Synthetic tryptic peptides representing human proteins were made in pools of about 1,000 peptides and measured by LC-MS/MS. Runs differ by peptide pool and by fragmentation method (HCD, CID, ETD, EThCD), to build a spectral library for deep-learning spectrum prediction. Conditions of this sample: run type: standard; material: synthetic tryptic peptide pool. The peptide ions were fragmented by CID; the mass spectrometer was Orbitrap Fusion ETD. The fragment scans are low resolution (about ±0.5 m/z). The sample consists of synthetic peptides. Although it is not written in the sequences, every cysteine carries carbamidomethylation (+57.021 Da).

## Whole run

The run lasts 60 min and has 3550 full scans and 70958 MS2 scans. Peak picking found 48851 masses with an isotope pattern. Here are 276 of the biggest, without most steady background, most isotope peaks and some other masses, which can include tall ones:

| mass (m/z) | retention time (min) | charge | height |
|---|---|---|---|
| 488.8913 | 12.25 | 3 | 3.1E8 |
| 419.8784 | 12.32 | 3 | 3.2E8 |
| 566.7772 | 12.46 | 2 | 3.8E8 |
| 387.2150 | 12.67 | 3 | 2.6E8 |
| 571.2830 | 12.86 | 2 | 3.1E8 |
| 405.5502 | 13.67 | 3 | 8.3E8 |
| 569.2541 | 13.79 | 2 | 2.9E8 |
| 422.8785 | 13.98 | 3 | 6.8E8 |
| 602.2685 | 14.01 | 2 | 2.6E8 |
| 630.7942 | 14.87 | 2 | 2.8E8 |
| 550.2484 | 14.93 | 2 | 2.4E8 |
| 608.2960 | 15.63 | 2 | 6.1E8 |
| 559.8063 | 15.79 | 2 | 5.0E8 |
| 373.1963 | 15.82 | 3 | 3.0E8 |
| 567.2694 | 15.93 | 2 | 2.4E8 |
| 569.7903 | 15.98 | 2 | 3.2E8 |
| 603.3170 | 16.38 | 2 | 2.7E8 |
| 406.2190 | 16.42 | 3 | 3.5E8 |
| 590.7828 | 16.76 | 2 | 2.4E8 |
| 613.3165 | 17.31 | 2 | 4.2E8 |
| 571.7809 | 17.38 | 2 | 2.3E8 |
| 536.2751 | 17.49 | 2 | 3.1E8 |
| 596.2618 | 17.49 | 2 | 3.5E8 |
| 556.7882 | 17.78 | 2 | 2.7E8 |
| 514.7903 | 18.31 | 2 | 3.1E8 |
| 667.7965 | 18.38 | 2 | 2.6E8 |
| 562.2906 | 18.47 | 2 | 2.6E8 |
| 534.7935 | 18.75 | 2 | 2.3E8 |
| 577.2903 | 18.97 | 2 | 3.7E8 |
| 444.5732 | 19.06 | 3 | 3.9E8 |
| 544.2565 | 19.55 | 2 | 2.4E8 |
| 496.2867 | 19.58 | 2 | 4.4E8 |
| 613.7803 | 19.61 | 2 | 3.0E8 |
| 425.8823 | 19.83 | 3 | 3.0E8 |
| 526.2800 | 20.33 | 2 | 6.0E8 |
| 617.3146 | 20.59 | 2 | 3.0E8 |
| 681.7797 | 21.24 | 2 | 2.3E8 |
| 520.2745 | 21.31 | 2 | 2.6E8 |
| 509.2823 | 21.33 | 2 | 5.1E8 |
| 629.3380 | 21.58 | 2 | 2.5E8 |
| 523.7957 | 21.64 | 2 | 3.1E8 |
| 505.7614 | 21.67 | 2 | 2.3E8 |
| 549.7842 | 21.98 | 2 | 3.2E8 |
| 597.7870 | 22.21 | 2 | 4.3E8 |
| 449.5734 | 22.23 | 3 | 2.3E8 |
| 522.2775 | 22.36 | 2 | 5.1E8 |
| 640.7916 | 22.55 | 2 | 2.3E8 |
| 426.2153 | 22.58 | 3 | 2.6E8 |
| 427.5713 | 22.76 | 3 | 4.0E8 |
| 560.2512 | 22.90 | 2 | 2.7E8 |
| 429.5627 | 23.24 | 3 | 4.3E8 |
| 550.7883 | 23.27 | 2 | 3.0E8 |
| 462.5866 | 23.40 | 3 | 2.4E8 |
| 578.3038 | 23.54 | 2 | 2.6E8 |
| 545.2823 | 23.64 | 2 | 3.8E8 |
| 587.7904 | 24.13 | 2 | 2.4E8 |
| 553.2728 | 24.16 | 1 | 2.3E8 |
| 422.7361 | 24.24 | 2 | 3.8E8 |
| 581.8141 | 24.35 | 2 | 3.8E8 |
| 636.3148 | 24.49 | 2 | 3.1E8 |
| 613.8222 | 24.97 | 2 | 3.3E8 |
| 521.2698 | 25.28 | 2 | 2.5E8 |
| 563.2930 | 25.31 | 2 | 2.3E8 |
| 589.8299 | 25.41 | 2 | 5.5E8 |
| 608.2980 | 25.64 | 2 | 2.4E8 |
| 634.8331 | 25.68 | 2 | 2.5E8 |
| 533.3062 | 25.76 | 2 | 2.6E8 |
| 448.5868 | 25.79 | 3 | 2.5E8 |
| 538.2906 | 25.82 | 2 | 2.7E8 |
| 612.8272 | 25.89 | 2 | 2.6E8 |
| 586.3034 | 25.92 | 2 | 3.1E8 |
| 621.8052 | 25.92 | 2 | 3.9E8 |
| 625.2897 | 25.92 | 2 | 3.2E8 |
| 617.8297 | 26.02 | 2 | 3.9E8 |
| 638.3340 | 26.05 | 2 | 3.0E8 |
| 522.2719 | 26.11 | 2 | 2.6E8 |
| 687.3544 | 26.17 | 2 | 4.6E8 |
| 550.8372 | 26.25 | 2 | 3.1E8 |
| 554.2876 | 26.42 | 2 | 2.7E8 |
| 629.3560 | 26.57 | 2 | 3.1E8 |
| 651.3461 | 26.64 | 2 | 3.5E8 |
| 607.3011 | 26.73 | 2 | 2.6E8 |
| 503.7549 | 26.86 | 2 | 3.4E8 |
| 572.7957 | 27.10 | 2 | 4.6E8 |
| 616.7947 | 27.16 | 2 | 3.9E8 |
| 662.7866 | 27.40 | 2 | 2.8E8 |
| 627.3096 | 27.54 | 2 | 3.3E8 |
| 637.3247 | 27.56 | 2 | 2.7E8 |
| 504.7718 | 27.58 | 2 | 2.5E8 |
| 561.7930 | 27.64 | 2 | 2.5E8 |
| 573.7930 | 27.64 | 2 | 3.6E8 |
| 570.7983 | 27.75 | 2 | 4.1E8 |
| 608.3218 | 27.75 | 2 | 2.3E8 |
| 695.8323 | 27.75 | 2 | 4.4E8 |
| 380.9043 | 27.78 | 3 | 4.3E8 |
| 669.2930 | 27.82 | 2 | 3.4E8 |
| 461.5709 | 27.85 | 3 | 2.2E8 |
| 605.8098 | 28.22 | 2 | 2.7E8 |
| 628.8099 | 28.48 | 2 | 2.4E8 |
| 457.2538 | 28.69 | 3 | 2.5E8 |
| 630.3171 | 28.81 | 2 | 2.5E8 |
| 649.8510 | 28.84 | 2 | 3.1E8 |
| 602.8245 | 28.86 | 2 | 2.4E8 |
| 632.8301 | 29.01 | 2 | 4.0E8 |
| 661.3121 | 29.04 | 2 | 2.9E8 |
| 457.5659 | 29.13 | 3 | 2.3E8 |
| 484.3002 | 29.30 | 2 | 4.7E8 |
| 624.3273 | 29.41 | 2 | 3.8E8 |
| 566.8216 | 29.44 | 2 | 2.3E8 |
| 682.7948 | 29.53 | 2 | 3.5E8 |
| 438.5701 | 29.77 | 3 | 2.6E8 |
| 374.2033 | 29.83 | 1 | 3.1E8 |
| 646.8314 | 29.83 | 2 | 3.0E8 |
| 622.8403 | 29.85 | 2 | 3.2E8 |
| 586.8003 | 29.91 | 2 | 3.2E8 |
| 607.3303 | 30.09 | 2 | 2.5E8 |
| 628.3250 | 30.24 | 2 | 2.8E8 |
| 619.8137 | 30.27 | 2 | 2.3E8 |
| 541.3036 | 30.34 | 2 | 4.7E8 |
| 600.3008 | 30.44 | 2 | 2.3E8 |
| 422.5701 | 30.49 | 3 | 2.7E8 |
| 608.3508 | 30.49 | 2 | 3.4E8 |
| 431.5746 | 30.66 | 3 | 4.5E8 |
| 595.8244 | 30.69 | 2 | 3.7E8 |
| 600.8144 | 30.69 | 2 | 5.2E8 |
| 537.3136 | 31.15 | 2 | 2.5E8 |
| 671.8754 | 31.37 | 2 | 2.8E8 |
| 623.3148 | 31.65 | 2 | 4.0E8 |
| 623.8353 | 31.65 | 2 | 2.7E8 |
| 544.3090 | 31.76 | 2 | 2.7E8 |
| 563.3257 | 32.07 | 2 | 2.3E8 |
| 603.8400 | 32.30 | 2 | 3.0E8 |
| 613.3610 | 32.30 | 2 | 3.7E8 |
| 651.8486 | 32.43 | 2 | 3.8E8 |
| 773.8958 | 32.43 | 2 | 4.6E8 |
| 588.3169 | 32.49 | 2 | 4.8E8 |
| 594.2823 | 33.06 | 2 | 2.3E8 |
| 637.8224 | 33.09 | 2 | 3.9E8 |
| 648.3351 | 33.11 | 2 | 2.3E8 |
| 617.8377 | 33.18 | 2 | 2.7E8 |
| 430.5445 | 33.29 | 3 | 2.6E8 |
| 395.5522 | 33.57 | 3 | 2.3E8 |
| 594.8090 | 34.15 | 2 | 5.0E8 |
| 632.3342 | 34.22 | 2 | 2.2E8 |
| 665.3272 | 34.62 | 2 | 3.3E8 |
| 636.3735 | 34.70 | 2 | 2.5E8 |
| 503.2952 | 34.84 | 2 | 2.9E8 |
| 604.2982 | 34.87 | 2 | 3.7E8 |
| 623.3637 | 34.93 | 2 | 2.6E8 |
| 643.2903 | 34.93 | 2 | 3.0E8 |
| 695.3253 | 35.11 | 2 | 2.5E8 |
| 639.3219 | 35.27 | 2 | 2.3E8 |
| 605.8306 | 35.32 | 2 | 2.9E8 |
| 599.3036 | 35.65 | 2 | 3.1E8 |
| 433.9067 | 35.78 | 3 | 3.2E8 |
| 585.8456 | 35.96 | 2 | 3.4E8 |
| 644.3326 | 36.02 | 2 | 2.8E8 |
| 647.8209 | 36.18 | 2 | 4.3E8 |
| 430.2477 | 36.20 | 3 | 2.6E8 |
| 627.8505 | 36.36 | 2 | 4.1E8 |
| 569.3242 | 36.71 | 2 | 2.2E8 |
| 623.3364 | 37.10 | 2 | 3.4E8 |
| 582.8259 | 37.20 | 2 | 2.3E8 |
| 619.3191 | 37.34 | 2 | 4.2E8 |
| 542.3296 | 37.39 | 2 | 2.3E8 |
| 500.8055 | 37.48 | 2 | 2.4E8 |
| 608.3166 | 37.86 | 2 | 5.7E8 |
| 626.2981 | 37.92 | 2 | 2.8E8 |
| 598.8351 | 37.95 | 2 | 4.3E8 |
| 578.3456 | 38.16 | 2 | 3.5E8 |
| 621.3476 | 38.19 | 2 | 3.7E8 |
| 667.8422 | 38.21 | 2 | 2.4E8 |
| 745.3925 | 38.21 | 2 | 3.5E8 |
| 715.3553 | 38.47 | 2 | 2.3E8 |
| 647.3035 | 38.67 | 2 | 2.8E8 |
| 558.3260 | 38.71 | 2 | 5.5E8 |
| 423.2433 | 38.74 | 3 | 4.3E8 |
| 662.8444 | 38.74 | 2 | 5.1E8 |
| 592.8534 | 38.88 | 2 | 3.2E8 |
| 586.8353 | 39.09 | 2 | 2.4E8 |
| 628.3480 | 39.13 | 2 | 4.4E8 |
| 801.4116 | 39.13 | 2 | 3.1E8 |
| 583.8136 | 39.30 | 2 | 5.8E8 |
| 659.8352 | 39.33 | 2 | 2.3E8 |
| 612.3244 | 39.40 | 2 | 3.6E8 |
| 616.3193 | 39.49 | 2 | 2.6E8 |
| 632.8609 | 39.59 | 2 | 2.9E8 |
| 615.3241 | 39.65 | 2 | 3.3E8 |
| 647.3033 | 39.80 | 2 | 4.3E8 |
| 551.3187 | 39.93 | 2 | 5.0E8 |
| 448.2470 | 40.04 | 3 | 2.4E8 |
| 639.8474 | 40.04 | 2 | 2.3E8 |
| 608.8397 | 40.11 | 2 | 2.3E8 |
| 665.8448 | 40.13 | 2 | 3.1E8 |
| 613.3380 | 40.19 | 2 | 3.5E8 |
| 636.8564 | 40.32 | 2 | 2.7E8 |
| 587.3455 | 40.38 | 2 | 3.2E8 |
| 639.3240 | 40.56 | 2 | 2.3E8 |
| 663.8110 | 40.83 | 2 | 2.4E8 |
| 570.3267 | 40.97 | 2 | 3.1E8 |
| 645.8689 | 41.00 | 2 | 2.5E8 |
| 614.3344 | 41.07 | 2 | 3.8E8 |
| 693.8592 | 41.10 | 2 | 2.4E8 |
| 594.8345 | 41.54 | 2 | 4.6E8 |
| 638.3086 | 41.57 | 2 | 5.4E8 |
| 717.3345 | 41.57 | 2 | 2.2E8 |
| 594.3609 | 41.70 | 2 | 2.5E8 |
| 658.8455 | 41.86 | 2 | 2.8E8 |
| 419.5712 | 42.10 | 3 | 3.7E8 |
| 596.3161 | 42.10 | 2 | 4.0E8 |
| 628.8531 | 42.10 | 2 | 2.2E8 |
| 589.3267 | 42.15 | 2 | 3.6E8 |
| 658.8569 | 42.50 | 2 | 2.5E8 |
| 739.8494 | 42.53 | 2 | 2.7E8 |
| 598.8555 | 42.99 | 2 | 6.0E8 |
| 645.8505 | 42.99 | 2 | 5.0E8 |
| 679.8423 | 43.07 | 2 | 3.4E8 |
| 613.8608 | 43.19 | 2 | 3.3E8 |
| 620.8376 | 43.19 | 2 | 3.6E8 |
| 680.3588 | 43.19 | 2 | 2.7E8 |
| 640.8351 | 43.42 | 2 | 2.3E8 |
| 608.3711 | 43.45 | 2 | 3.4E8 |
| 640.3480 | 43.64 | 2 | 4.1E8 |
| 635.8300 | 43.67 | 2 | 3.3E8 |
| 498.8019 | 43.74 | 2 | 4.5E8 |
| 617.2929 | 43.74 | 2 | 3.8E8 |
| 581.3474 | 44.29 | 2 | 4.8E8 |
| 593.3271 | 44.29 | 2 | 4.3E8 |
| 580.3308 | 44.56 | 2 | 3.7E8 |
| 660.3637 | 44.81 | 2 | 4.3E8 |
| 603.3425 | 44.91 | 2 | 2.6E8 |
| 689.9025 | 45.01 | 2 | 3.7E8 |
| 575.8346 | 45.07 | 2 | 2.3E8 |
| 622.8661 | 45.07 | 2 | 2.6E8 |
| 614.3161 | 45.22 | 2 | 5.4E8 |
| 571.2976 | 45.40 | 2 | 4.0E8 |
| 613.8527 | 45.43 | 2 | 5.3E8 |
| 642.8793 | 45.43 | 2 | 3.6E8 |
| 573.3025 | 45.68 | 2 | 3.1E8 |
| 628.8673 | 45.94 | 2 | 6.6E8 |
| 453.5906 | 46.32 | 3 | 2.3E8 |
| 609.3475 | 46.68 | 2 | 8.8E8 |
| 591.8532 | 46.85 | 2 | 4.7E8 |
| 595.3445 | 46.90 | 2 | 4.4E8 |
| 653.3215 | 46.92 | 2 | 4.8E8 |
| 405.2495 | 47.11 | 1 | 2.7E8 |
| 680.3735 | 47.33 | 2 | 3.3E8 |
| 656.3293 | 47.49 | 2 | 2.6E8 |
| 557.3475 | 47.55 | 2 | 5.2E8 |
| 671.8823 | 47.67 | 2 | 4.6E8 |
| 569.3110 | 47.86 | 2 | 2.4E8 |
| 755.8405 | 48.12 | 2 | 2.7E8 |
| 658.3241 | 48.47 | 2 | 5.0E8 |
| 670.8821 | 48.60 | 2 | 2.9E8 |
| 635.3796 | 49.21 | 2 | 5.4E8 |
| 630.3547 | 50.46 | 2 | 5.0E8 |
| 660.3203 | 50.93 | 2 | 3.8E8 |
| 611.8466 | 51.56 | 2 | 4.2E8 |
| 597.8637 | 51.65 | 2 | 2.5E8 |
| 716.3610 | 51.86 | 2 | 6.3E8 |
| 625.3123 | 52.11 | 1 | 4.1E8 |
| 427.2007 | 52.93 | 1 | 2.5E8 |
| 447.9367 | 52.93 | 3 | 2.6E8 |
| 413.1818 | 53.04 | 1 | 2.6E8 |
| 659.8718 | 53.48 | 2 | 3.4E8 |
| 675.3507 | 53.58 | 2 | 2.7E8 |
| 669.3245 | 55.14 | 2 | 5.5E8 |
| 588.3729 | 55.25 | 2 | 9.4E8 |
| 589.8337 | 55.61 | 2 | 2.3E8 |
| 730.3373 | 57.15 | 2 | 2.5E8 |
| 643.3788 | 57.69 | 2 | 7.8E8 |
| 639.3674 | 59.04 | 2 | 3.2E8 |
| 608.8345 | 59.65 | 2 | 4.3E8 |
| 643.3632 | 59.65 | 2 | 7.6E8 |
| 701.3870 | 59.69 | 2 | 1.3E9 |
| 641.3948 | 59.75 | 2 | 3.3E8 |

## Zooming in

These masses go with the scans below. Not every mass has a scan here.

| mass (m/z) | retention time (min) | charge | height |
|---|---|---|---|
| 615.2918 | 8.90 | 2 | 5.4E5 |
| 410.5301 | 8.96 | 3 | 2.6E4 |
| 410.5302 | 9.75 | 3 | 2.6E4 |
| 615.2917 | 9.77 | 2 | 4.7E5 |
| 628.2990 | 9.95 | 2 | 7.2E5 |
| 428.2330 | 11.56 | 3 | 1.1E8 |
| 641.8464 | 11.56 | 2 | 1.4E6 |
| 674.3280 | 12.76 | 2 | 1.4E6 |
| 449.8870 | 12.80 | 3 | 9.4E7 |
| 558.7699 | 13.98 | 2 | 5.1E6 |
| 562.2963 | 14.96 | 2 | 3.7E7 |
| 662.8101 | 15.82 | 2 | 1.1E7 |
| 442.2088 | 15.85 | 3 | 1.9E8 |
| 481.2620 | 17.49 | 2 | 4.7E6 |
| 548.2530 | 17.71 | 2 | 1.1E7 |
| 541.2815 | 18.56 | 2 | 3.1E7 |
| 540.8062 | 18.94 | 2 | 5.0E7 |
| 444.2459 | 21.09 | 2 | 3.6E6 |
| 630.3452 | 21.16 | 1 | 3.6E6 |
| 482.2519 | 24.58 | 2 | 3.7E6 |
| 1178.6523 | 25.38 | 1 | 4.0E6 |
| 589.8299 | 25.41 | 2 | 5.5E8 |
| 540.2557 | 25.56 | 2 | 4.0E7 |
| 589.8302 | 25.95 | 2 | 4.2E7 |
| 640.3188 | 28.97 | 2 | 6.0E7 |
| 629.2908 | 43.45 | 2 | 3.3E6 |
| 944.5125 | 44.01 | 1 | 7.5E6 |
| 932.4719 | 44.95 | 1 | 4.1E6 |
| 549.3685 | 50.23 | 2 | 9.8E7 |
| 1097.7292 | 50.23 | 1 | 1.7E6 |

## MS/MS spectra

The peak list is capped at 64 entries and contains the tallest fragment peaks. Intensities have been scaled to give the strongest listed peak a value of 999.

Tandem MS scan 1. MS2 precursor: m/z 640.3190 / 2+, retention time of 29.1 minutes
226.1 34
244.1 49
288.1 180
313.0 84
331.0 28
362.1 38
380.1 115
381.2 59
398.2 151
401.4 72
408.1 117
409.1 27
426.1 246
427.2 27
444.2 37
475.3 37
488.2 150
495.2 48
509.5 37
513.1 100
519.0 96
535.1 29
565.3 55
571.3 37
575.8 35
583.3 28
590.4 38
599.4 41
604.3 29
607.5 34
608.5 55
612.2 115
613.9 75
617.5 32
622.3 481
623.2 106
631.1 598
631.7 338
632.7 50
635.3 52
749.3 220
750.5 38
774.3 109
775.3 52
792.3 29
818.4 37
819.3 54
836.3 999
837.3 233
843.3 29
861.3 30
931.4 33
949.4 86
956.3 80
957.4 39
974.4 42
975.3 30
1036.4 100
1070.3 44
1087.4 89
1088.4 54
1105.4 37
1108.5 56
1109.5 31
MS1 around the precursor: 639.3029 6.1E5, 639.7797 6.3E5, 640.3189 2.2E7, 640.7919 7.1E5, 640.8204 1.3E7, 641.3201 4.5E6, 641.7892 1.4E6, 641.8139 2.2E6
Assigned peaks: y2+ 288.1, y4+ 488.2, y5+ 635.3, y6+ 749.3, y7+ 836.3, y8+ 949.4, y8++ 475.3, y9+ 1036.4, y9++ 519.0, y10++ 575.8, b2+ 244.1, b3+ 331.0, b4+ 444.2, b7+ 792.3, b10+ 1105.4, y7-H2O+ 818.4, y7-NH3+ 819.3, y8-H2O+ 931.4, b2-H2O+ 226.1, b3-H2O+ 313.0, b4-H2O+ 426.1, b5-H2O+ 513.1, b7-H2O+ 774.3, b8-H2O+ 861.3, b9-H2O+ 974.4, b10-H2O+ 1087.4, precursor-H2O++ 631.1, y6+ isotope 750.5, y7+ isotope 837.3
Candidates, best first:
1. ENSISNM[Oxidation]SLLR (confident, 99%)

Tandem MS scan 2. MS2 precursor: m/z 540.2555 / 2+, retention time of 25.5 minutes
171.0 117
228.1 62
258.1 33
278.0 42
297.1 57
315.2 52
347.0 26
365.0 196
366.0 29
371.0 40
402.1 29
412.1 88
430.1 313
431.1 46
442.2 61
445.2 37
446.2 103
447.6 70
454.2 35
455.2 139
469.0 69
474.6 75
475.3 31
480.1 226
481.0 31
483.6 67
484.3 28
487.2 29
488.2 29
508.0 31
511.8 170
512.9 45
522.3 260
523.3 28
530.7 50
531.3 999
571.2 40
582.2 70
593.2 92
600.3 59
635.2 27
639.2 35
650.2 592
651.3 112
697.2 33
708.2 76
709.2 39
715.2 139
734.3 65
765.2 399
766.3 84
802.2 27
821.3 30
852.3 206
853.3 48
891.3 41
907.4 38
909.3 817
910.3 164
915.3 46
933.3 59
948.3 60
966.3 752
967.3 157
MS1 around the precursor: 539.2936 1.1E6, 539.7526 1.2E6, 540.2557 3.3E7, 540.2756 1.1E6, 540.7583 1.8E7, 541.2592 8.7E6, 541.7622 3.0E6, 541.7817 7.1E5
Assigned peaks: y2+ 278.0, y3+ 365.0, y4+ 480.1, y5+ 593.2, y6+ 650.2, y7+ 765.2, y8+ 852.3, y9+ 909.3, y9++ 455.2, y10+ 966.3, y10++ 483.6, b2+ 171.0, b3+ 228.1, b4+ 315.2, b5+ 430.1, b6+ 487.2, b7+ 600.3, b8+ 715.2, b9+ 802.2, b10+ 933.3, y3-H2O+ 347.0, y9-H2O+ 891.3, y9-H2O++ 446.2, y10-H2O+ 948.3, b5-H2O+ 412.1, b7-H2O+ 582.2, b8-H2O+ 697.2, b10-H2O+ 915.3, a5+ 402.1, precursor-H2O++ 531.3, y3+ isotope 366.0, b5+ isotope 431.1, y4+ isotope 481.0, y6+ isotope 651.3, y7+ isotope 766.3, y8+ isotope 853.3, y9+ isotope 910.3, y10+ isotope 967.3
Candidates, best first:
1. LGGSDGLDSMK (confident, 99%)

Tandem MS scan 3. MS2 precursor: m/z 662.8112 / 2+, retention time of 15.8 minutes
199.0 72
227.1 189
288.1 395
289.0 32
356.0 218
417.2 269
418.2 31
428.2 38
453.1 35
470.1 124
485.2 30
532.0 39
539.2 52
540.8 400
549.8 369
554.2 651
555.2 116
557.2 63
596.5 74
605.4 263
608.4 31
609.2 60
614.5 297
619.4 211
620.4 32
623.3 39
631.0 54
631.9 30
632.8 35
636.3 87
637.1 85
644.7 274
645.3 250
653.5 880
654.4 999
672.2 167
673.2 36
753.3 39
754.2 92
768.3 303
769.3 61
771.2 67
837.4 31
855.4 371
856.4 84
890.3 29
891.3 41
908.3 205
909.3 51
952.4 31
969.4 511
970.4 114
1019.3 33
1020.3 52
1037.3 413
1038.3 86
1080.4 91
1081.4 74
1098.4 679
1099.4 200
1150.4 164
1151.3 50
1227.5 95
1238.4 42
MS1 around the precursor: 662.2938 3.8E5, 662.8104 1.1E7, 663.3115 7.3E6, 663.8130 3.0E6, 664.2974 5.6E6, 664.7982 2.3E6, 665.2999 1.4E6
Assigned peaks: y2+ 288.1, y3+ 417.2, y4+ 554.2, y6+ 768.3, y7+ 855.4, y7++ 428.2, y8+ 969.4, y8++ 485.2, y9+ 1098.4, y9++ 549.8, y10+ 1227.5, y10++ 614.5, b2+ 227.1, b3+ 356.0, b4+ 470.1, b5+ 557.2, b6+ 672.2, b7+ 771.2, b8+ 908.3, b9+ 1037.3, b10+ 1150.4, y5-NH3+ 636.3, y7-H2O+ 837.4, y8-NH3+ 952.4, y9-H2O+ 1080.4, y9-H2O++ 540.8, y10-H2O++ 605.4, b4-NH3+ 453.1, b5-H2O+ 539.2, b7-H2O+ 753.3, b7-NH3+ 754.2, b8-H2O+ 890.3, b8-NH3+ 891.3, b9-H2O+ 1019.3, b9-NH3+ 1020.3, a2+ 199.0, y3+ isotope 418.2, y4+ isotope 555.2, b6+ isotope 673.2, y6+ isotope 769.3, y7+ isotope 856.4, b8+ isotope 909.3, y8+ isotope 970.4, b9+ isotope 1038.3, y9+ isotope 1099.4, b10+ isotope 1151.3
Candidates, best first:
1. PEENSDVHELR (confident, 99%)

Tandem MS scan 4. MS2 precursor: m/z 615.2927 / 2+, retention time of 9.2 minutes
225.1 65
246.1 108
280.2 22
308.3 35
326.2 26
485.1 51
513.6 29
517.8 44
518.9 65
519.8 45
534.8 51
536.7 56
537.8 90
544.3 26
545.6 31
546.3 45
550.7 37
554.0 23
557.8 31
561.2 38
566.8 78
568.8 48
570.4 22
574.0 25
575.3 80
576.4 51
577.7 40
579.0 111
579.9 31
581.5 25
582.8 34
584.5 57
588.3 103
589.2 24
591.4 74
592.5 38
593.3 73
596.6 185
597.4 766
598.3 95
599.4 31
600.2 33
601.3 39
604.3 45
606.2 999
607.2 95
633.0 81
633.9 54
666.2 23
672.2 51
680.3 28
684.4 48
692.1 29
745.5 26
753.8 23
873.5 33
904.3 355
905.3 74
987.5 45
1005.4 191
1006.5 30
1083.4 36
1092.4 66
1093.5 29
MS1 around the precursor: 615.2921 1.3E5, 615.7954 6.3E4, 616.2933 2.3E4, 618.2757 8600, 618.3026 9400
Assigned peaks: y5+ 546.3, y6+ 633.0, y9+ 904.3, y10+ 1005.4, y11+ 1092.4, b2+ 225.1, b3+ 326.2, b6+ 597.4, b11+ 1083.4, y10-H2O+ 987.5, y11-H2O++ 537.8, b6-H2O+ 579.0, b7-H2O+ 666.2, precursor-H2O++ 606.2, b6-H2O+ isotope 579.9, b6+ isotope 598.3, y9+ isotope 905.3, y10+ isotope 1006.5, y11+ isotope 1093.5
Candidates, best first:
1. HSTPSSSPSSQK (confident, 99%)

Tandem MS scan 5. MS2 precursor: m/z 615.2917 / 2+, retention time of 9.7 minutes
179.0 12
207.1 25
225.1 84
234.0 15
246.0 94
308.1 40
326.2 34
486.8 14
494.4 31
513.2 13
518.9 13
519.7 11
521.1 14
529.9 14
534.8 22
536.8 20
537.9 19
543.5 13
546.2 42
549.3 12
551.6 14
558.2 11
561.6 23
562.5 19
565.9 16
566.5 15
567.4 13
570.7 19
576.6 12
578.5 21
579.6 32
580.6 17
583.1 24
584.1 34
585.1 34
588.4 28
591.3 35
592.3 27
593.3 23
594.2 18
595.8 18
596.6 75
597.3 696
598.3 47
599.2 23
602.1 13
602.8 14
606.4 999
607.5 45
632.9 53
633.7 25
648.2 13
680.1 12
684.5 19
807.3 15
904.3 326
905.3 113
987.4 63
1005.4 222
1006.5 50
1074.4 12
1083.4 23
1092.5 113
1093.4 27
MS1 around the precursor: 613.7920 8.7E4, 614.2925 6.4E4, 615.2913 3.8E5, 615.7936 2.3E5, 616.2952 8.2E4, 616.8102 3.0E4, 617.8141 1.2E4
The same precursor as scan 4. Recurring here: that scan's b2+, b3+, b6+, b11+, y5+, y9+, y10+ and y11+.
Assigned peaks: y5+ 546.2, y9+ 904.3, y10+ 1005.4, y11+ 1092.5, b2+ 225.1, b3+ 326.2, b6+ 597.3, b11+ 1083.4, y10-H2O+ 987.4, b2-H2O+ 207.1, b3-H2O+ 308.1, precursor-H2O++ 606.4, b6+ isotope 598.3, y9+ isotope 905.3, y10+ isotope 1006.5, y11+ isotope 1093.4
Candidates, best first:
1. HSTPSSSPSSQK (confident, 99%)

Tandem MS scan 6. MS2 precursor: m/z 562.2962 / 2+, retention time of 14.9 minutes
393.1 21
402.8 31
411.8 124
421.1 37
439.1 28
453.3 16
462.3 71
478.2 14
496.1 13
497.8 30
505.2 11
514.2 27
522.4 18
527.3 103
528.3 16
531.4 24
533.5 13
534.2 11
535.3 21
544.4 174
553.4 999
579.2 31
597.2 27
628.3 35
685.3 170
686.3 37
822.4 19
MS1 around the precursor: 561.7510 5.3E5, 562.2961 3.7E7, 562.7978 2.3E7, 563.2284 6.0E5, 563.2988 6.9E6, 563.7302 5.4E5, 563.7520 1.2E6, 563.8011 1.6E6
Assigned peaks: y5+ 527.3, y6+ 628.3, y7+ 685.3, y8++ 411.8, y9++ 462.3, y10++ 497.8, b4+ 439.1, b5+ 496.1, b6+ 597.2, b4-H2O+ 421.1, b5-H2O+ 478.2, b6-H2O+ 579.2, precursor-H2O++ 553.4, y5+ isotope 528.3, y7+ isotope 686.3
Candidates, best first:
1. EATHGTPAALR (confident, 99%)

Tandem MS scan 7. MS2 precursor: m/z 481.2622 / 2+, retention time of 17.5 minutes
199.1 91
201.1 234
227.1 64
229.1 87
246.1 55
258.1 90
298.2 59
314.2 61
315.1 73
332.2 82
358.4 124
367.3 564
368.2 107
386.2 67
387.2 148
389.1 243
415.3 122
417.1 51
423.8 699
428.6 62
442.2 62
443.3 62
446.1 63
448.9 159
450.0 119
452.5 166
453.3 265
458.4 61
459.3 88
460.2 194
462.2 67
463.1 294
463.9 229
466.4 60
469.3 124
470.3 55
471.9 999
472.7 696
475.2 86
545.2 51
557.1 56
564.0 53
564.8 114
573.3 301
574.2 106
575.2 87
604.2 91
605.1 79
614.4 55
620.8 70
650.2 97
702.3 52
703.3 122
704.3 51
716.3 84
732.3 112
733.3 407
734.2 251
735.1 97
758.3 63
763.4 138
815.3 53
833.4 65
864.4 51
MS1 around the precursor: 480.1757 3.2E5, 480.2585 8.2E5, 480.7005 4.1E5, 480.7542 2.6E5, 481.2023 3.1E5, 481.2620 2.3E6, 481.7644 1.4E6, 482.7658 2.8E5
Assigned peaks: no assignments
Candidates, best first: no peptide assigned

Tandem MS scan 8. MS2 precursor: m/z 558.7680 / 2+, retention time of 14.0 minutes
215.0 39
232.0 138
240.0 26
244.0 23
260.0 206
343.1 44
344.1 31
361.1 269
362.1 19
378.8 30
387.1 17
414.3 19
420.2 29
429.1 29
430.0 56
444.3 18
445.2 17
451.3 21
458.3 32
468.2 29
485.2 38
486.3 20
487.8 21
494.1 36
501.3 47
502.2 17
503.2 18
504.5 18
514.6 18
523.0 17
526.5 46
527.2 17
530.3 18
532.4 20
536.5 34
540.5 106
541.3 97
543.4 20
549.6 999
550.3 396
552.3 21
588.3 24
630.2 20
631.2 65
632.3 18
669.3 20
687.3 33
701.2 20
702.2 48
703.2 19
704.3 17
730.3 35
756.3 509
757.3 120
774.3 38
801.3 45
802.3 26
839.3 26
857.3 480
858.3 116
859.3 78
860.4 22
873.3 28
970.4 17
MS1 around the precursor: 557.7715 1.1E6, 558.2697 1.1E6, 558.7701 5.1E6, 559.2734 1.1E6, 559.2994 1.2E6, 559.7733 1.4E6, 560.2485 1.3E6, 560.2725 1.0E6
Assigned peaks: y2+ 244.0, y7+ 756.3, y7++ 378.8, y8+ 857.3, y8++ 429.1, b2+ 260.0, b3+ 361.1, b4+ 458.3, b8+ 873.3, b9+ 970.4, y8-H2O+ 839.3, b3-H2O+ 343.1, a2+ 232.0, a4+ 430.0, precursor-H2O++ 549.6, b3+ isotope 362.1, y7+ isotope 757.3, y8+ isotope 858.3
Candidates, best first:
1. CVTPASEQPK (fairly confident, 90%)

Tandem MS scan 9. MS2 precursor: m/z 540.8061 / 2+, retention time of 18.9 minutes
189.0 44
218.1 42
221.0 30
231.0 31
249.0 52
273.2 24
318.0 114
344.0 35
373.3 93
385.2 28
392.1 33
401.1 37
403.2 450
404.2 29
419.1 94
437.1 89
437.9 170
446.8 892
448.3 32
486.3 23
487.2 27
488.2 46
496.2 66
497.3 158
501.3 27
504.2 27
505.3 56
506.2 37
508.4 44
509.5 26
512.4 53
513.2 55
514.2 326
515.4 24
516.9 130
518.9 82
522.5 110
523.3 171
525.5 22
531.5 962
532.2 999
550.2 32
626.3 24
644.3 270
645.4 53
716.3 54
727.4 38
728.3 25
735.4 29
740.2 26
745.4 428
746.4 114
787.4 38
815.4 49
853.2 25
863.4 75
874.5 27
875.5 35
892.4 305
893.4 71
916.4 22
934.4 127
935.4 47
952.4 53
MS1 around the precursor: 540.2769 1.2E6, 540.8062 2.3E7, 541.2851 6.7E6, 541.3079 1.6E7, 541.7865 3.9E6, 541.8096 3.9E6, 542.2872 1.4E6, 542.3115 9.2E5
Assigned peaks: y2+ 218.1, y4+ 403.2, y6+ 644.3, y7+ 745.4, y7++ 373.3, y8+ 892.4, y8++ 446.8, y9++ 497.3, b2+ 189.0, b4+ 437.1, b5+ 550.2, b7+ 735.4, b8+ 863.4, b9+ 934.4, y4-H2O+ 385.2, y5-NH3+ 514.2, y6-H2O+ 626.3, y7-H2O+ 727.4, y8-H2O+ 874.5, y8-NH3+ 875.5, y8-H2O++ 437.9, b3-H2O+ 318.0, b4-H2O+ 419.1, b9-H2O+ 916.4, precursor-H2O++ 531.5, y4+ isotope 404.2, y5-NH3+ isotope 515.4, y6+ isotope 645.4, y7+ isotope 746.4, y8+ isotope 893.4, b9+ isotope 935.4
Candidates, best first:
1. STFTLKGQAK (confident, 99%)

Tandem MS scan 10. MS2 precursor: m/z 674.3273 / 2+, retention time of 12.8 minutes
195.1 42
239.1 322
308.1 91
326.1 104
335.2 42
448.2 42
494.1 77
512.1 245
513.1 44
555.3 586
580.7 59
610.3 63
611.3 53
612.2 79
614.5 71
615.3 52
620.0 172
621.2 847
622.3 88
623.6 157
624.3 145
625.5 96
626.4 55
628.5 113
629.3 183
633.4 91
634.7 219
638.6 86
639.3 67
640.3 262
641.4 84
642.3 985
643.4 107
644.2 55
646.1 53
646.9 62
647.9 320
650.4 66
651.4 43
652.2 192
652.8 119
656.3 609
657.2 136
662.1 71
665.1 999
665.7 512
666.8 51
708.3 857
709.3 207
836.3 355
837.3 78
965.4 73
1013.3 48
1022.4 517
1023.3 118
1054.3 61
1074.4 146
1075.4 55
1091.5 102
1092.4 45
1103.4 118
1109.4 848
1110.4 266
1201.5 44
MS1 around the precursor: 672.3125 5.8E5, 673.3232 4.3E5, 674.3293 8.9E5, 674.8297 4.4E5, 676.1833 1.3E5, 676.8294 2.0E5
Assigned peaks: y2+ 335.2, y3+ 448.2, y5+ 708.3, y6+ 836.3, y7+ 965.4, y8+ 1022.4, y9+ 1109.4, y9++ 555.3, y10++ 623.6, b2+ 239.1, b3+ 326.1, b5+ 512.1, b6+ 640.3, b9+ 1013.3, y9-H2O+ 1091.5, b3-H2O+ 308.1, b5-H2O+ 494.1, a6+ 612.2, precursor-H2O++ 665.1, b5+ isotope 513.1, b6+ isotope 641.4, y5+ isotope 709.3, y6+ isotope 837.3, y8+ isotope 1023.3, y9+ isotope 1110.4
Candidates, best first:
1. THSGEKPYICR (confident, 99%)

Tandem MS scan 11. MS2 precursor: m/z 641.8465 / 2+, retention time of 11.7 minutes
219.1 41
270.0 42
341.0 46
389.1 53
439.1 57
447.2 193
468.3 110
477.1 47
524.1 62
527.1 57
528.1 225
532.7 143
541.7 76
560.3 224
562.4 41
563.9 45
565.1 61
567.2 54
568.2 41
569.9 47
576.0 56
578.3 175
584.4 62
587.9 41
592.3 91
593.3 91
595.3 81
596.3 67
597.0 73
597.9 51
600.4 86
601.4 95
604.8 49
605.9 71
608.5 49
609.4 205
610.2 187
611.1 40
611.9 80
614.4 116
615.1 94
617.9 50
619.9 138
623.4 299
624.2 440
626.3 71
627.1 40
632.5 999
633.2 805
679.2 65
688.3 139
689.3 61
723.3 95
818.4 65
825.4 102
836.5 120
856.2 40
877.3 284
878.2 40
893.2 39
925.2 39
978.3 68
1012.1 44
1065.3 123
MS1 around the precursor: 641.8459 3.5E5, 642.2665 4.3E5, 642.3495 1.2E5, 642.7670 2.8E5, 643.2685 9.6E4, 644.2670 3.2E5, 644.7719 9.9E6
Assigned peaks: y4+ 447.2, y5+ 560.3, y6+ 688.3, y7+ 825.4, y9++ 541.7, b5+ 595.3, b6+ 723.3, b7+ 836.5, y8-H2O++ 468.3, y9-H2O++ 532.7, b7-H2O+ 818.4, a5+ 567.2, precursor-H2O++ 632.5, y6+ isotope 689.3
Candidates, best first:
1. SIEQHKLGTNR (confident, 99%)

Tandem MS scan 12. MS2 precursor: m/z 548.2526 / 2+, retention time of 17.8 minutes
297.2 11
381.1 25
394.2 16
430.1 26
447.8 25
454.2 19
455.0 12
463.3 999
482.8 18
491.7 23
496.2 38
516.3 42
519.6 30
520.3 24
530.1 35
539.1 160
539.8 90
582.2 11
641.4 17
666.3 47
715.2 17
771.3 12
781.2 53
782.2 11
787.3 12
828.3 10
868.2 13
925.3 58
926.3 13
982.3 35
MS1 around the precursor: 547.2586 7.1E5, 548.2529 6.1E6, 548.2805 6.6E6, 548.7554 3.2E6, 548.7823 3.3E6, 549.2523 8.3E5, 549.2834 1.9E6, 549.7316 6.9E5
Relative to scan 2, this peptide measures about 15.99 Da heavier. Shared peaks include scan 2's b5+. Moved by the same mass: that scan's y3+ to 381.1, y4+ to 496.2, y6+ to 666.3, y7+ to 781.2, y9+ to 925.3.
Assigned peaks: y3+ 381.1, y4+ 496.2, y6+ 666.3, y7+ 781.2, y9+ 925.3, y9++ 463.3, y10+ 982.3, y10++ 491.7, b5+ 430.1, b7-H2O+ 582.2, precursor-H2O++ 539.1, y7+ isotope 782.2, y9+ isotope 926.3
Candidates, best first:
1. LGGSDGLDSM[Oxidation]K (confident, 99%)

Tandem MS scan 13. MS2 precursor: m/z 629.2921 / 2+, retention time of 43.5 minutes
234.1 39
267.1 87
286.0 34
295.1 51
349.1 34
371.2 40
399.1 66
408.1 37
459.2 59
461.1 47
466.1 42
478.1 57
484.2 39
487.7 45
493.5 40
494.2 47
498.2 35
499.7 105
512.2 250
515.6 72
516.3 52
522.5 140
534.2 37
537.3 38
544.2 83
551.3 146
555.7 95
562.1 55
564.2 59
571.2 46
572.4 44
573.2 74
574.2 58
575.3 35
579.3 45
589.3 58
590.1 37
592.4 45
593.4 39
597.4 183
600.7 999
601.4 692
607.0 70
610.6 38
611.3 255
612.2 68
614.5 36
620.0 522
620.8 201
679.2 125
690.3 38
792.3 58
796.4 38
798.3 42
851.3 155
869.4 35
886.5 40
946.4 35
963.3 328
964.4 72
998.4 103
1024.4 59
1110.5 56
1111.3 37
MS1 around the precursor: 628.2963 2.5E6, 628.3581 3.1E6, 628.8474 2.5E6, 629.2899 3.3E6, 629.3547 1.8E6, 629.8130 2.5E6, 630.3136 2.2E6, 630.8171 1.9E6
Assigned peaks: y2+ 234.1, y3+ 349.1, y6+ 679.2, y7+ 792.3, y9+ 963.3, y10+ 1110.5, y10++ 555.7, b2+ 295.1, b4+ 466.1, b5+ 579.3, b9+ 1024.4, y5-NH3+ 534.2, y9-NH3+ 946.4, b5-NH3+ 562.1, b6-NH3+ 690.3, a2+ 267.1, y5+ or a5+ 551.3, precursor-H2O++ 620.0, y9+ isotope 964.4
Candidates, best first:
1. FFGNLQSDDSK (confident, 99%)

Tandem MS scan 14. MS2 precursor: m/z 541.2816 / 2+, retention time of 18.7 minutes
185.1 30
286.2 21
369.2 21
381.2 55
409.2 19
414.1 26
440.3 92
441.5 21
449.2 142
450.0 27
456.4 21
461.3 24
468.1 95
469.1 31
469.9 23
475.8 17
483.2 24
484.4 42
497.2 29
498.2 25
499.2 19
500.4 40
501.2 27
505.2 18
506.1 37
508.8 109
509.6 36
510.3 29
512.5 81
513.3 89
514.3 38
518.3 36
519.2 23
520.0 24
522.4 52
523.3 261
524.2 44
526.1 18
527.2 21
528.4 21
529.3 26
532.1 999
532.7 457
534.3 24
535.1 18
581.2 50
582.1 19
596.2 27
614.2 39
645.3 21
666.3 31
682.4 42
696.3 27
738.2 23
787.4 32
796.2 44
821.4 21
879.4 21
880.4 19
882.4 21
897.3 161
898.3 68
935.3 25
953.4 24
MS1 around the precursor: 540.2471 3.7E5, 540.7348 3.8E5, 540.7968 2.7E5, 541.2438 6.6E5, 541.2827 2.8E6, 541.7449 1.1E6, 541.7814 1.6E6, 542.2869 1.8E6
Assigned peaks: y3+ 381.2, y4+ 468.1, y5+ 581.2, y7+ 796.2, y8+ 897.3, y8++ 449.2, b2+ 185.1, b3+ 286.2, b6+ 614.2, b9+ 935.3, y8-H2O+ 879.4, y8-H2O++ 440.3, b5-H2O+ 483.2, b6-H2O+ 596.2, precursor-H2O++ 532.1, y4+ isotope 469.1, y5+ isotope 582.1, y8+ isotope 898.3
Candidates, best first:
1. LATNTLSSM[Oxidation]K (confident, 99%)

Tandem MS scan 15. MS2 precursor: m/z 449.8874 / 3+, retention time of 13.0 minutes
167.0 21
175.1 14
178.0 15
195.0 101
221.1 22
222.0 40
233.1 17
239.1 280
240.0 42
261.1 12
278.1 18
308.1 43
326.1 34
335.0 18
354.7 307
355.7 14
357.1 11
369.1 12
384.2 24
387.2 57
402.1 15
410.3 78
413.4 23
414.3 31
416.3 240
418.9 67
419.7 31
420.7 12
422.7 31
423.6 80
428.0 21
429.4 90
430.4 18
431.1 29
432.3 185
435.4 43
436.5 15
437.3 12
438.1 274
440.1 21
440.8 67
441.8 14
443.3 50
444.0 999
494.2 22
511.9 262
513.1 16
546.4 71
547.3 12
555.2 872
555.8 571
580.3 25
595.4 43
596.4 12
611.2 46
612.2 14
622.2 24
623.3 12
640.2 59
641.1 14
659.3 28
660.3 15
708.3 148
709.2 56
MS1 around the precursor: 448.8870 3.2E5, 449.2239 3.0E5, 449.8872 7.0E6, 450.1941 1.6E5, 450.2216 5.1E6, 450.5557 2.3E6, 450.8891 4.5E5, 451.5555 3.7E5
The same neutral mass as scan 10, in a different charge state and at about the same time. The peaks in common include scan 10's b2+, b3+, b6+, y5+ and y9++.
Assigned peaks: y4+ 611.2, y5+ 708.3, y5++ 354.7, y8++ 511.9, y9++ 555.2, y10+++ 416.3, b2+ 239.1, b3+ 326.1, b6+ 640.2, y3-NH3+ 431.1, b2-H2O+ 221.1, b3-H2O+ 308.1, b6-H2O+ 622.2, precursor-H2O+++ 444.0, y4+ isotope 612.2, b6-H2O+ isotope 623.3, b6+ isotope 641.1, y5+ isotope 709.2
Candidates, best first:
1. THSGEKPYICR (confident, 99%)

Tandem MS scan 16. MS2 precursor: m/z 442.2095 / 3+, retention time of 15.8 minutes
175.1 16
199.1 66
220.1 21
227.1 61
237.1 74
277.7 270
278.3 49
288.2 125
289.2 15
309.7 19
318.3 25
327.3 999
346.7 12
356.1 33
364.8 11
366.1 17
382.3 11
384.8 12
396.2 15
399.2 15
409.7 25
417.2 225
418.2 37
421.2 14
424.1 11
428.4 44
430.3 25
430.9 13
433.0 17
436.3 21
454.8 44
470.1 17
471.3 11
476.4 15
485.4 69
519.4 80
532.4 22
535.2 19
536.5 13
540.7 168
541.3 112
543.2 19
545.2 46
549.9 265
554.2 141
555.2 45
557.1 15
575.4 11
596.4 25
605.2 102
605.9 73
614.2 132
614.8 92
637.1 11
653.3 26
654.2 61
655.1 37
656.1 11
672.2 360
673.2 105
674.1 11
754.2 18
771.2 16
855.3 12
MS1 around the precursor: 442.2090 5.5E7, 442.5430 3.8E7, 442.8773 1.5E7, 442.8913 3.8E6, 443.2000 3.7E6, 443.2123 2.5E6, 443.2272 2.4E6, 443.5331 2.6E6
Same neutral mass as scan 3, in a different charge state and at about the same time. Recurring here: scan 3's b6+, y2+, y3+, y4+, y7++, y8++, y9++ and y10++.
Assigned peaks: y2+ 288.2, y3+ 417.2, y4+ 554.2, y4++ 277.7, y5+ 653.3, y5++ 327.3, y7++ 428.4, y8++ 485.4, y9++ 549.9, y10++ 614.2, b2+ 227.1, b3+ 356.1, b6+ 672.2, b8++ 454.8, b9++ 519.4, y9-H2O++ 540.7, y10-H2O++ 605.2, b6-H2O+ 654.2, a2+ 199.1, y3+ isotope 418.2, y4+ isotope 555.2, b6+ isotope 673.2
Candidates, best first:
1. PEENSDVHELR (confident, 99%)

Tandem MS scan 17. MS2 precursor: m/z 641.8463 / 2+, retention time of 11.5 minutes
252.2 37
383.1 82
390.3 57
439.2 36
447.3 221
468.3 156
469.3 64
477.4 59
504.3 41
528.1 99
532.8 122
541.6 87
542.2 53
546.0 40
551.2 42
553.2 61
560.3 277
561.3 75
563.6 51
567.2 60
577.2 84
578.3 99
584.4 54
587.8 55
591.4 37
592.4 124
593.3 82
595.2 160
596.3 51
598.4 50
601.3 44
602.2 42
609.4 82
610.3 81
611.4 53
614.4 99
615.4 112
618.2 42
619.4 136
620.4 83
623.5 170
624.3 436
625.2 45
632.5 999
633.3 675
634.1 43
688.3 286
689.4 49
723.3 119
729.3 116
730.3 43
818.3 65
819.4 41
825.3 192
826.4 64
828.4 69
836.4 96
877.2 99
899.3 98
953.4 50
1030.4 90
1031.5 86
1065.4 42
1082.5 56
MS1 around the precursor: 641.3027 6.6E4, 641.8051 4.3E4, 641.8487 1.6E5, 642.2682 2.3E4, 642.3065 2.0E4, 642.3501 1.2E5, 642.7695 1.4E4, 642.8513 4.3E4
Same precursor as scan 11 and at about the same time. Recurring here: that scan's b5+, b6+, b7+, y5+, y6+ and y7+.
Assigned peaks: y3+ 390.3, y5+ 560.3, y6+ 688.3, y7+ 825.3, y8+ 953.4, y8++ 477.4, y9+ 1082.5, y10++ 598.4, b5+ 595.2, b6+ 723.3, b7+ 836.4, y8-H2O++ 468.3, y9-H2O++ 532.8, b5-H2O+ 577.2, b5-NH3+ 578.3, b7-H2O+ 818.3, y4+ or b8++ 447.3, precursor-H2O++ 632.5, y5+ isotope 561.3, b5+ isotope 596.3, y6+ isotope 689.4, y7+ isotope 826.4
Candidates, best first:
1. SIEQHKLGTNR (confident, 99%)

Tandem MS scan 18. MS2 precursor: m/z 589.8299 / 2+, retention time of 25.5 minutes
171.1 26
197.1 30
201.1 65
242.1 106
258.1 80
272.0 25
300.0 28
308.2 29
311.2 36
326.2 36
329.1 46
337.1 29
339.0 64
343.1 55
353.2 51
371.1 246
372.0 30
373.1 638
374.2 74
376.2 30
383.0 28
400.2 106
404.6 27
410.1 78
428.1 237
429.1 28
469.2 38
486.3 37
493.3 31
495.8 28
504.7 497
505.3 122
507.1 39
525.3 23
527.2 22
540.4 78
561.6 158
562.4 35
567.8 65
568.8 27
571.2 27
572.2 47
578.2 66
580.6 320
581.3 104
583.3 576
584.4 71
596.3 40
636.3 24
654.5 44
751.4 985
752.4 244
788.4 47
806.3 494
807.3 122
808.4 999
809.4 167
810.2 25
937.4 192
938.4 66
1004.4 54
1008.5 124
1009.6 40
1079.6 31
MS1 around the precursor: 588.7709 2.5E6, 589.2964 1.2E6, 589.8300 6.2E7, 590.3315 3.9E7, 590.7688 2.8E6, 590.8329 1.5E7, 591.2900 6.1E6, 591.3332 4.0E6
Assigned peaks: y3+ 373.1, y4+ 486.3, y5+ 583.3, y7+ 751.4, y7++ 376.2, y8+ 808.4, y8++ 404.6, y9+ 937.4, y10+ 1008.5, y10++ 504.7, y11+ 1079.6, y11++ 540.4, b2+ 171.1, b3+ 242.1, b4+ 371.1, b5+ 428.1, b6+ 525.3, b7+ 596.3, b9+ 806.3, b11+ 1004.4, y2-H2O+ 258.1, y6-H2O+ 636.3, b4-H2O+ 353.2, b5-H2O+ 410.1, b6-H2O+ 507.1, b7-H2O+ 578.2, b9-H2O+ 788.4, a4+ 343.1, a5+ 400.2, precursor-H2O++ 580.6, b4+ isotope 372.0, y3+ isotope 374.2, b5+ isotope 429.1, y5+ isotope 584.4, y7+ isotope 752.4, b9+ isotope 807.3, y8+ isotope 809.4, y9+ isotope 938.4, y10+ isotope 1009.6
Candidates, best first:
1. VAAEGPAPLPTR (confident, 99%)

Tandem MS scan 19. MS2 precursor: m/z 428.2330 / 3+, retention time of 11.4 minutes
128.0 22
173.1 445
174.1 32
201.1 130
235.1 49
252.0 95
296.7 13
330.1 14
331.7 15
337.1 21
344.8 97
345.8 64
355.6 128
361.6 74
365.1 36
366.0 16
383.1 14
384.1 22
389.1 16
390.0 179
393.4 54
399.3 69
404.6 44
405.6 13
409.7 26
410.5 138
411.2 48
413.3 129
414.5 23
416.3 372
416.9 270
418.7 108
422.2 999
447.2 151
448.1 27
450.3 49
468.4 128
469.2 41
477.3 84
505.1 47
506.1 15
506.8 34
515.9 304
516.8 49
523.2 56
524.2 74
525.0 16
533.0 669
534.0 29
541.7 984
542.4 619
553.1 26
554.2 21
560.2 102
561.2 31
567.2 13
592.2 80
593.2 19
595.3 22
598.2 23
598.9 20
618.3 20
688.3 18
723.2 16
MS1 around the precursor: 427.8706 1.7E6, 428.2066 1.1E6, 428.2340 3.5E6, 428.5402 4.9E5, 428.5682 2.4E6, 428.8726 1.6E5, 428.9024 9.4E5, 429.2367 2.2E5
The same neutral mass as scan 17, in a different charge state and at about the same time. Recurring here: that scan's b5+, y3+, y5+, y8++ and y10++.
Assigned peaks: y3+ 390.0, y4+ 447.2, y5+ 560.2, y6++ 344.8, y7++ 413.3, y8++ 477.3, y9++ 541.7, y10++ 598.2, b2+ 201.1, b5+ 595.3, b7++ 418.7, y8-H2O++ 468.4, y9-H2O++ 533.0, a2+ 173.1, precursor-H2O+++ 422.2, y4+ isotope 448.1, y5+ isotope 561.2
Candidates, best first:
1. SIEQHKLGTNR (confident, 99%)

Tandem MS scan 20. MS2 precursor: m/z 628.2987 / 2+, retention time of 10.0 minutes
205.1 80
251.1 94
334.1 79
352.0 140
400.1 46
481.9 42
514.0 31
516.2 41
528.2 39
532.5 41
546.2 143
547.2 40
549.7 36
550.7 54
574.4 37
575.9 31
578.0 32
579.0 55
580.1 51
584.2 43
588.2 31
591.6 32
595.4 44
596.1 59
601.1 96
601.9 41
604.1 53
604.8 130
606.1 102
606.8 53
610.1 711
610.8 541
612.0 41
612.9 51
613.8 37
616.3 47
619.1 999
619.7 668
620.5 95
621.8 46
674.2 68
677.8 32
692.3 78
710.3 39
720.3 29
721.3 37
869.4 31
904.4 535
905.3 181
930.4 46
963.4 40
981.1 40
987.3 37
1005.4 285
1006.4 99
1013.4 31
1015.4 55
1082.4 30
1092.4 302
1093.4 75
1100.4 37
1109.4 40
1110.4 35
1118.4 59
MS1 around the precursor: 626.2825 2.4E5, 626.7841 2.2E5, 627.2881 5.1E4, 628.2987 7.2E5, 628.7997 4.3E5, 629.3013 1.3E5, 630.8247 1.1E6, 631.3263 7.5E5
Relative to scan 4, this peptide measures about 26.01 Da heavier. The peaks in common include that scan's y5+, y9+, y10+ and y11+. Shifted by that mass: scan 4's b2+ to 251.1, b3+ to 352.0, b11+ to 1109.4.
Assigned peaks: y5+ 546.2, y7+ 720.3, y9+ 904.4, y10+ 1005.4, y11+ 1092.4, b2+ 251.1, b3+ 352.0, b7+ 710.3, b11+ 1109.4, y5-H2O+ 528.2, y6-NH3+ 616.3, b3-H2O+ 334.1, b7-H2O+ 692.3, precursor-H2O++ 619.1, y5+ isotope 547.2, y9+ isotope 905.3, y10+ isotope 1006.4, y11+ isotope 1093.4
Candidates, best first:
1. [Delta:H(2)C(2)]-HSTPSSSPSSQK (leaning, 80%)

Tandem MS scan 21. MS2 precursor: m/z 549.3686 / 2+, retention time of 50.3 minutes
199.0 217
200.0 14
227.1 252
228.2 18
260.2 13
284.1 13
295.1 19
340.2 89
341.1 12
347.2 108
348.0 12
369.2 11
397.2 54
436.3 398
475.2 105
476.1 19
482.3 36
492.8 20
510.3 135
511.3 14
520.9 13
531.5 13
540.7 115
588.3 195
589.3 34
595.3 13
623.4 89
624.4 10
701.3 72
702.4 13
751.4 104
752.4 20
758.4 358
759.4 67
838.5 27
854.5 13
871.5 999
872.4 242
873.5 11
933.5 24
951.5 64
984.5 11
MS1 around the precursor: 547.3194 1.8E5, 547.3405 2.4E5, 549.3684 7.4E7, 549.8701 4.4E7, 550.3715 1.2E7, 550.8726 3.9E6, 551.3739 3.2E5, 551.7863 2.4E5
Assigned peaks: y3+ 347.2, y4+ 475.2, y5+ 588.3, y6+ 701.3, y7+ 758.4, y8+ 871.5, y8++ 436.3, y9++ 492.8, b2+ 227.1, b3+ 340.2, b4+ 397.2, b5+ 510.3, b6+ 623.4, b7+ 751.4, b8+ 838.5, b9+ 951.5, b9-H2O+ 933.5, a2+ 199.0, a5+ 482.3, y4+ isotope 476.1, b5+ isotope 511.3, y5+ isotope 589.3, b6+ isotope 624.4, y6+ isotope 702.4, b7+ isotope 752.4, y7+ isotope 759.4, y8+ isotope 872.4
Candidates, best first:
1. LILGLIQSIK (confident, 99%)

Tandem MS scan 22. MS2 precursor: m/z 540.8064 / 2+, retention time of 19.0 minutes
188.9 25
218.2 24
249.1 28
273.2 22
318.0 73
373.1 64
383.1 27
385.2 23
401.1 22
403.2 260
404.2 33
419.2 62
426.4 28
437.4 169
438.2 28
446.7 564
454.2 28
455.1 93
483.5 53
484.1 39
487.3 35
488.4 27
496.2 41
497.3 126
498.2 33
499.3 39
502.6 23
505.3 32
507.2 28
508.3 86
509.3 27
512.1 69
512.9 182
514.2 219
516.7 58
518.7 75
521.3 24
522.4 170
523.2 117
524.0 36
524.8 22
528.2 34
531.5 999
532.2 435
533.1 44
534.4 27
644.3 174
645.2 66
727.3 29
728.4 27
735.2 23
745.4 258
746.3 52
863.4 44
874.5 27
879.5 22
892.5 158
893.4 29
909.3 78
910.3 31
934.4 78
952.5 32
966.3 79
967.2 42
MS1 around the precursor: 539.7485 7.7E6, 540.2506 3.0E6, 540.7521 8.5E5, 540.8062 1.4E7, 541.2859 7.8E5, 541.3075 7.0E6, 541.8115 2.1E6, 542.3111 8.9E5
The same precursor as scan 9 and at about the same time. Shared peaks include scan 9's b9+, y2+, y4+, y6+, y7+, y8+, y8++ and y9++.
Assigned peaks: y2+ 218.2, y4+ 403.2, y6+ 644.3, y7+ 745.4, y8+ 892.5, y8++ 446.7, y9++ 497.3, b2+ 188.9, b8+ 863.4, b9+ 934.4, y4-H2O+ 385.2, y5-NH3+ 514.2, y7-H2O+ 727.3, y8-H2O+ 874.5, b3-H2O+ 318.0, b4-H2O+ 419.2, precursor-H2O++ 531.5, y4+ isotope 404.2, y6+ isotope 645.2, y7+ isotope 746.3, y8+ isotope 893.4
Candidates, best first:
1. STFTLKGQAK (confident, 99%)

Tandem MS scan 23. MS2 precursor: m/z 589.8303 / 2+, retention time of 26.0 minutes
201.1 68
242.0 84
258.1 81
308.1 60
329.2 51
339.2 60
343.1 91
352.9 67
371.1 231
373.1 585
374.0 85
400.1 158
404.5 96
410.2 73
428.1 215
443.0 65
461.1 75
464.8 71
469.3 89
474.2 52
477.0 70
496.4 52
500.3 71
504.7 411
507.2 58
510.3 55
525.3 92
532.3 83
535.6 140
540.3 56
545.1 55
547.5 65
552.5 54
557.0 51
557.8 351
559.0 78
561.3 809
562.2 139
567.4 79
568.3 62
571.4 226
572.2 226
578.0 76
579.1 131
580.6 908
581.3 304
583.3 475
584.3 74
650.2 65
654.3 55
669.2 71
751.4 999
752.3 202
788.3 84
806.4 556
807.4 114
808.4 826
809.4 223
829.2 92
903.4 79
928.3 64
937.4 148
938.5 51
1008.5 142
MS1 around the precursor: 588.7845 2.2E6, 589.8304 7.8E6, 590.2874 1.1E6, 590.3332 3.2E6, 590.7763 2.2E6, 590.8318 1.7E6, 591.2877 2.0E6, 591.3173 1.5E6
The same precursor as scan 18. Shared peaks include scan 18's y3+, y5+, y7+, y8+, y9+, y10+, y10++ and y11++.
Assigned peaks: y3+ 373.1, y5+ 583.3, y6+ 654.3, y7+ 751.4, y8+ 808.4, y9+ 937.4, y9++ 469.3, y10+ 1008.5, y10++ 504.7, y11++ 540.3, b3+ 242.0, b4+ 371.1, b5+ 428.1, b6+ 525.3, b9+ 806.4, b10+ 903.4, y2-H2O+ 258.1, b5-H2O+ 410.2, b6-H2O+ 507.2, b9-H2O+ 788.3, a4+ 343.1, a5+ 400.1, precursor-H2O++ 580.6, y3+ isotope 374.0, y5+ isotope 584.3, y7+ isotope 752.3, b9+ isotope 807.4, y8+ isotope 809.4, y9+ isotope 938.5
Candidates, best first:
1. VAAEGPAPLPTR (confident, 99%)

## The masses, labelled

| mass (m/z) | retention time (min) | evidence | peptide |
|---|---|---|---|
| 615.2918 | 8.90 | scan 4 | HSTPSSSPSSQK |
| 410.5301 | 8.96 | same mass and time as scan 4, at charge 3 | HSTPSSSPSSQK |
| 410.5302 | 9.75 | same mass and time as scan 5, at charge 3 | HSTPSSSPSSQK |
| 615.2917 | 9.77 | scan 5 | HSTPSSSPSSQK |
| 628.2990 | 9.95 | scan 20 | [Delta:H(2)C(2)]-HSTPSSSPSSQK (uncertain) |
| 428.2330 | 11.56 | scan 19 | SIEQHKLGTNR |
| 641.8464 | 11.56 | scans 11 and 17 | SIEQHKLGTNR |
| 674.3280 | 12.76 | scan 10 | THSGEKPYICR |
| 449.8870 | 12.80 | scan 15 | THSGEKPYICR |
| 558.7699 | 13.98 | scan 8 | CVTPASEQPK |
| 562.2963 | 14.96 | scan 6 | EATHGTPAALR |
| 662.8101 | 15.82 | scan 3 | PEENSDVHELR |
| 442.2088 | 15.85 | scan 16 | PEENSDVHELR |
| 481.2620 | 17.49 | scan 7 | unassigned |
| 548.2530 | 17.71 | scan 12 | LGGSDGLDSM[Oxidation]K |
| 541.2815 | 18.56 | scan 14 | LATNTLSSM[Oxidation]K |
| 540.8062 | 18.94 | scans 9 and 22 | STFTLKGQAK |
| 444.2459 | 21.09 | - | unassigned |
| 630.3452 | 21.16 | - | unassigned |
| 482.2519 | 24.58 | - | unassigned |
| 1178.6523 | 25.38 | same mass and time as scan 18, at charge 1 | VAAEGPAPLPTR |
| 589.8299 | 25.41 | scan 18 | VAAEGPAPLPTR |
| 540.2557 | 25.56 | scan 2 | LGGSDGLDSMK |
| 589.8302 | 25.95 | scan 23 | VAAEGPAPLPTR |
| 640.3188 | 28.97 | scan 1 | ENSISNM[Oxidation]SLLR |
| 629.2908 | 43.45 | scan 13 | FFGNLQSDDSK |
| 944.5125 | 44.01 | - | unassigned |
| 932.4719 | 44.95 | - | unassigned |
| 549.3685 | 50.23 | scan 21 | LILGLIQSIK |
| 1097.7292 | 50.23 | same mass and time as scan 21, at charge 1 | LILGLIQSIK |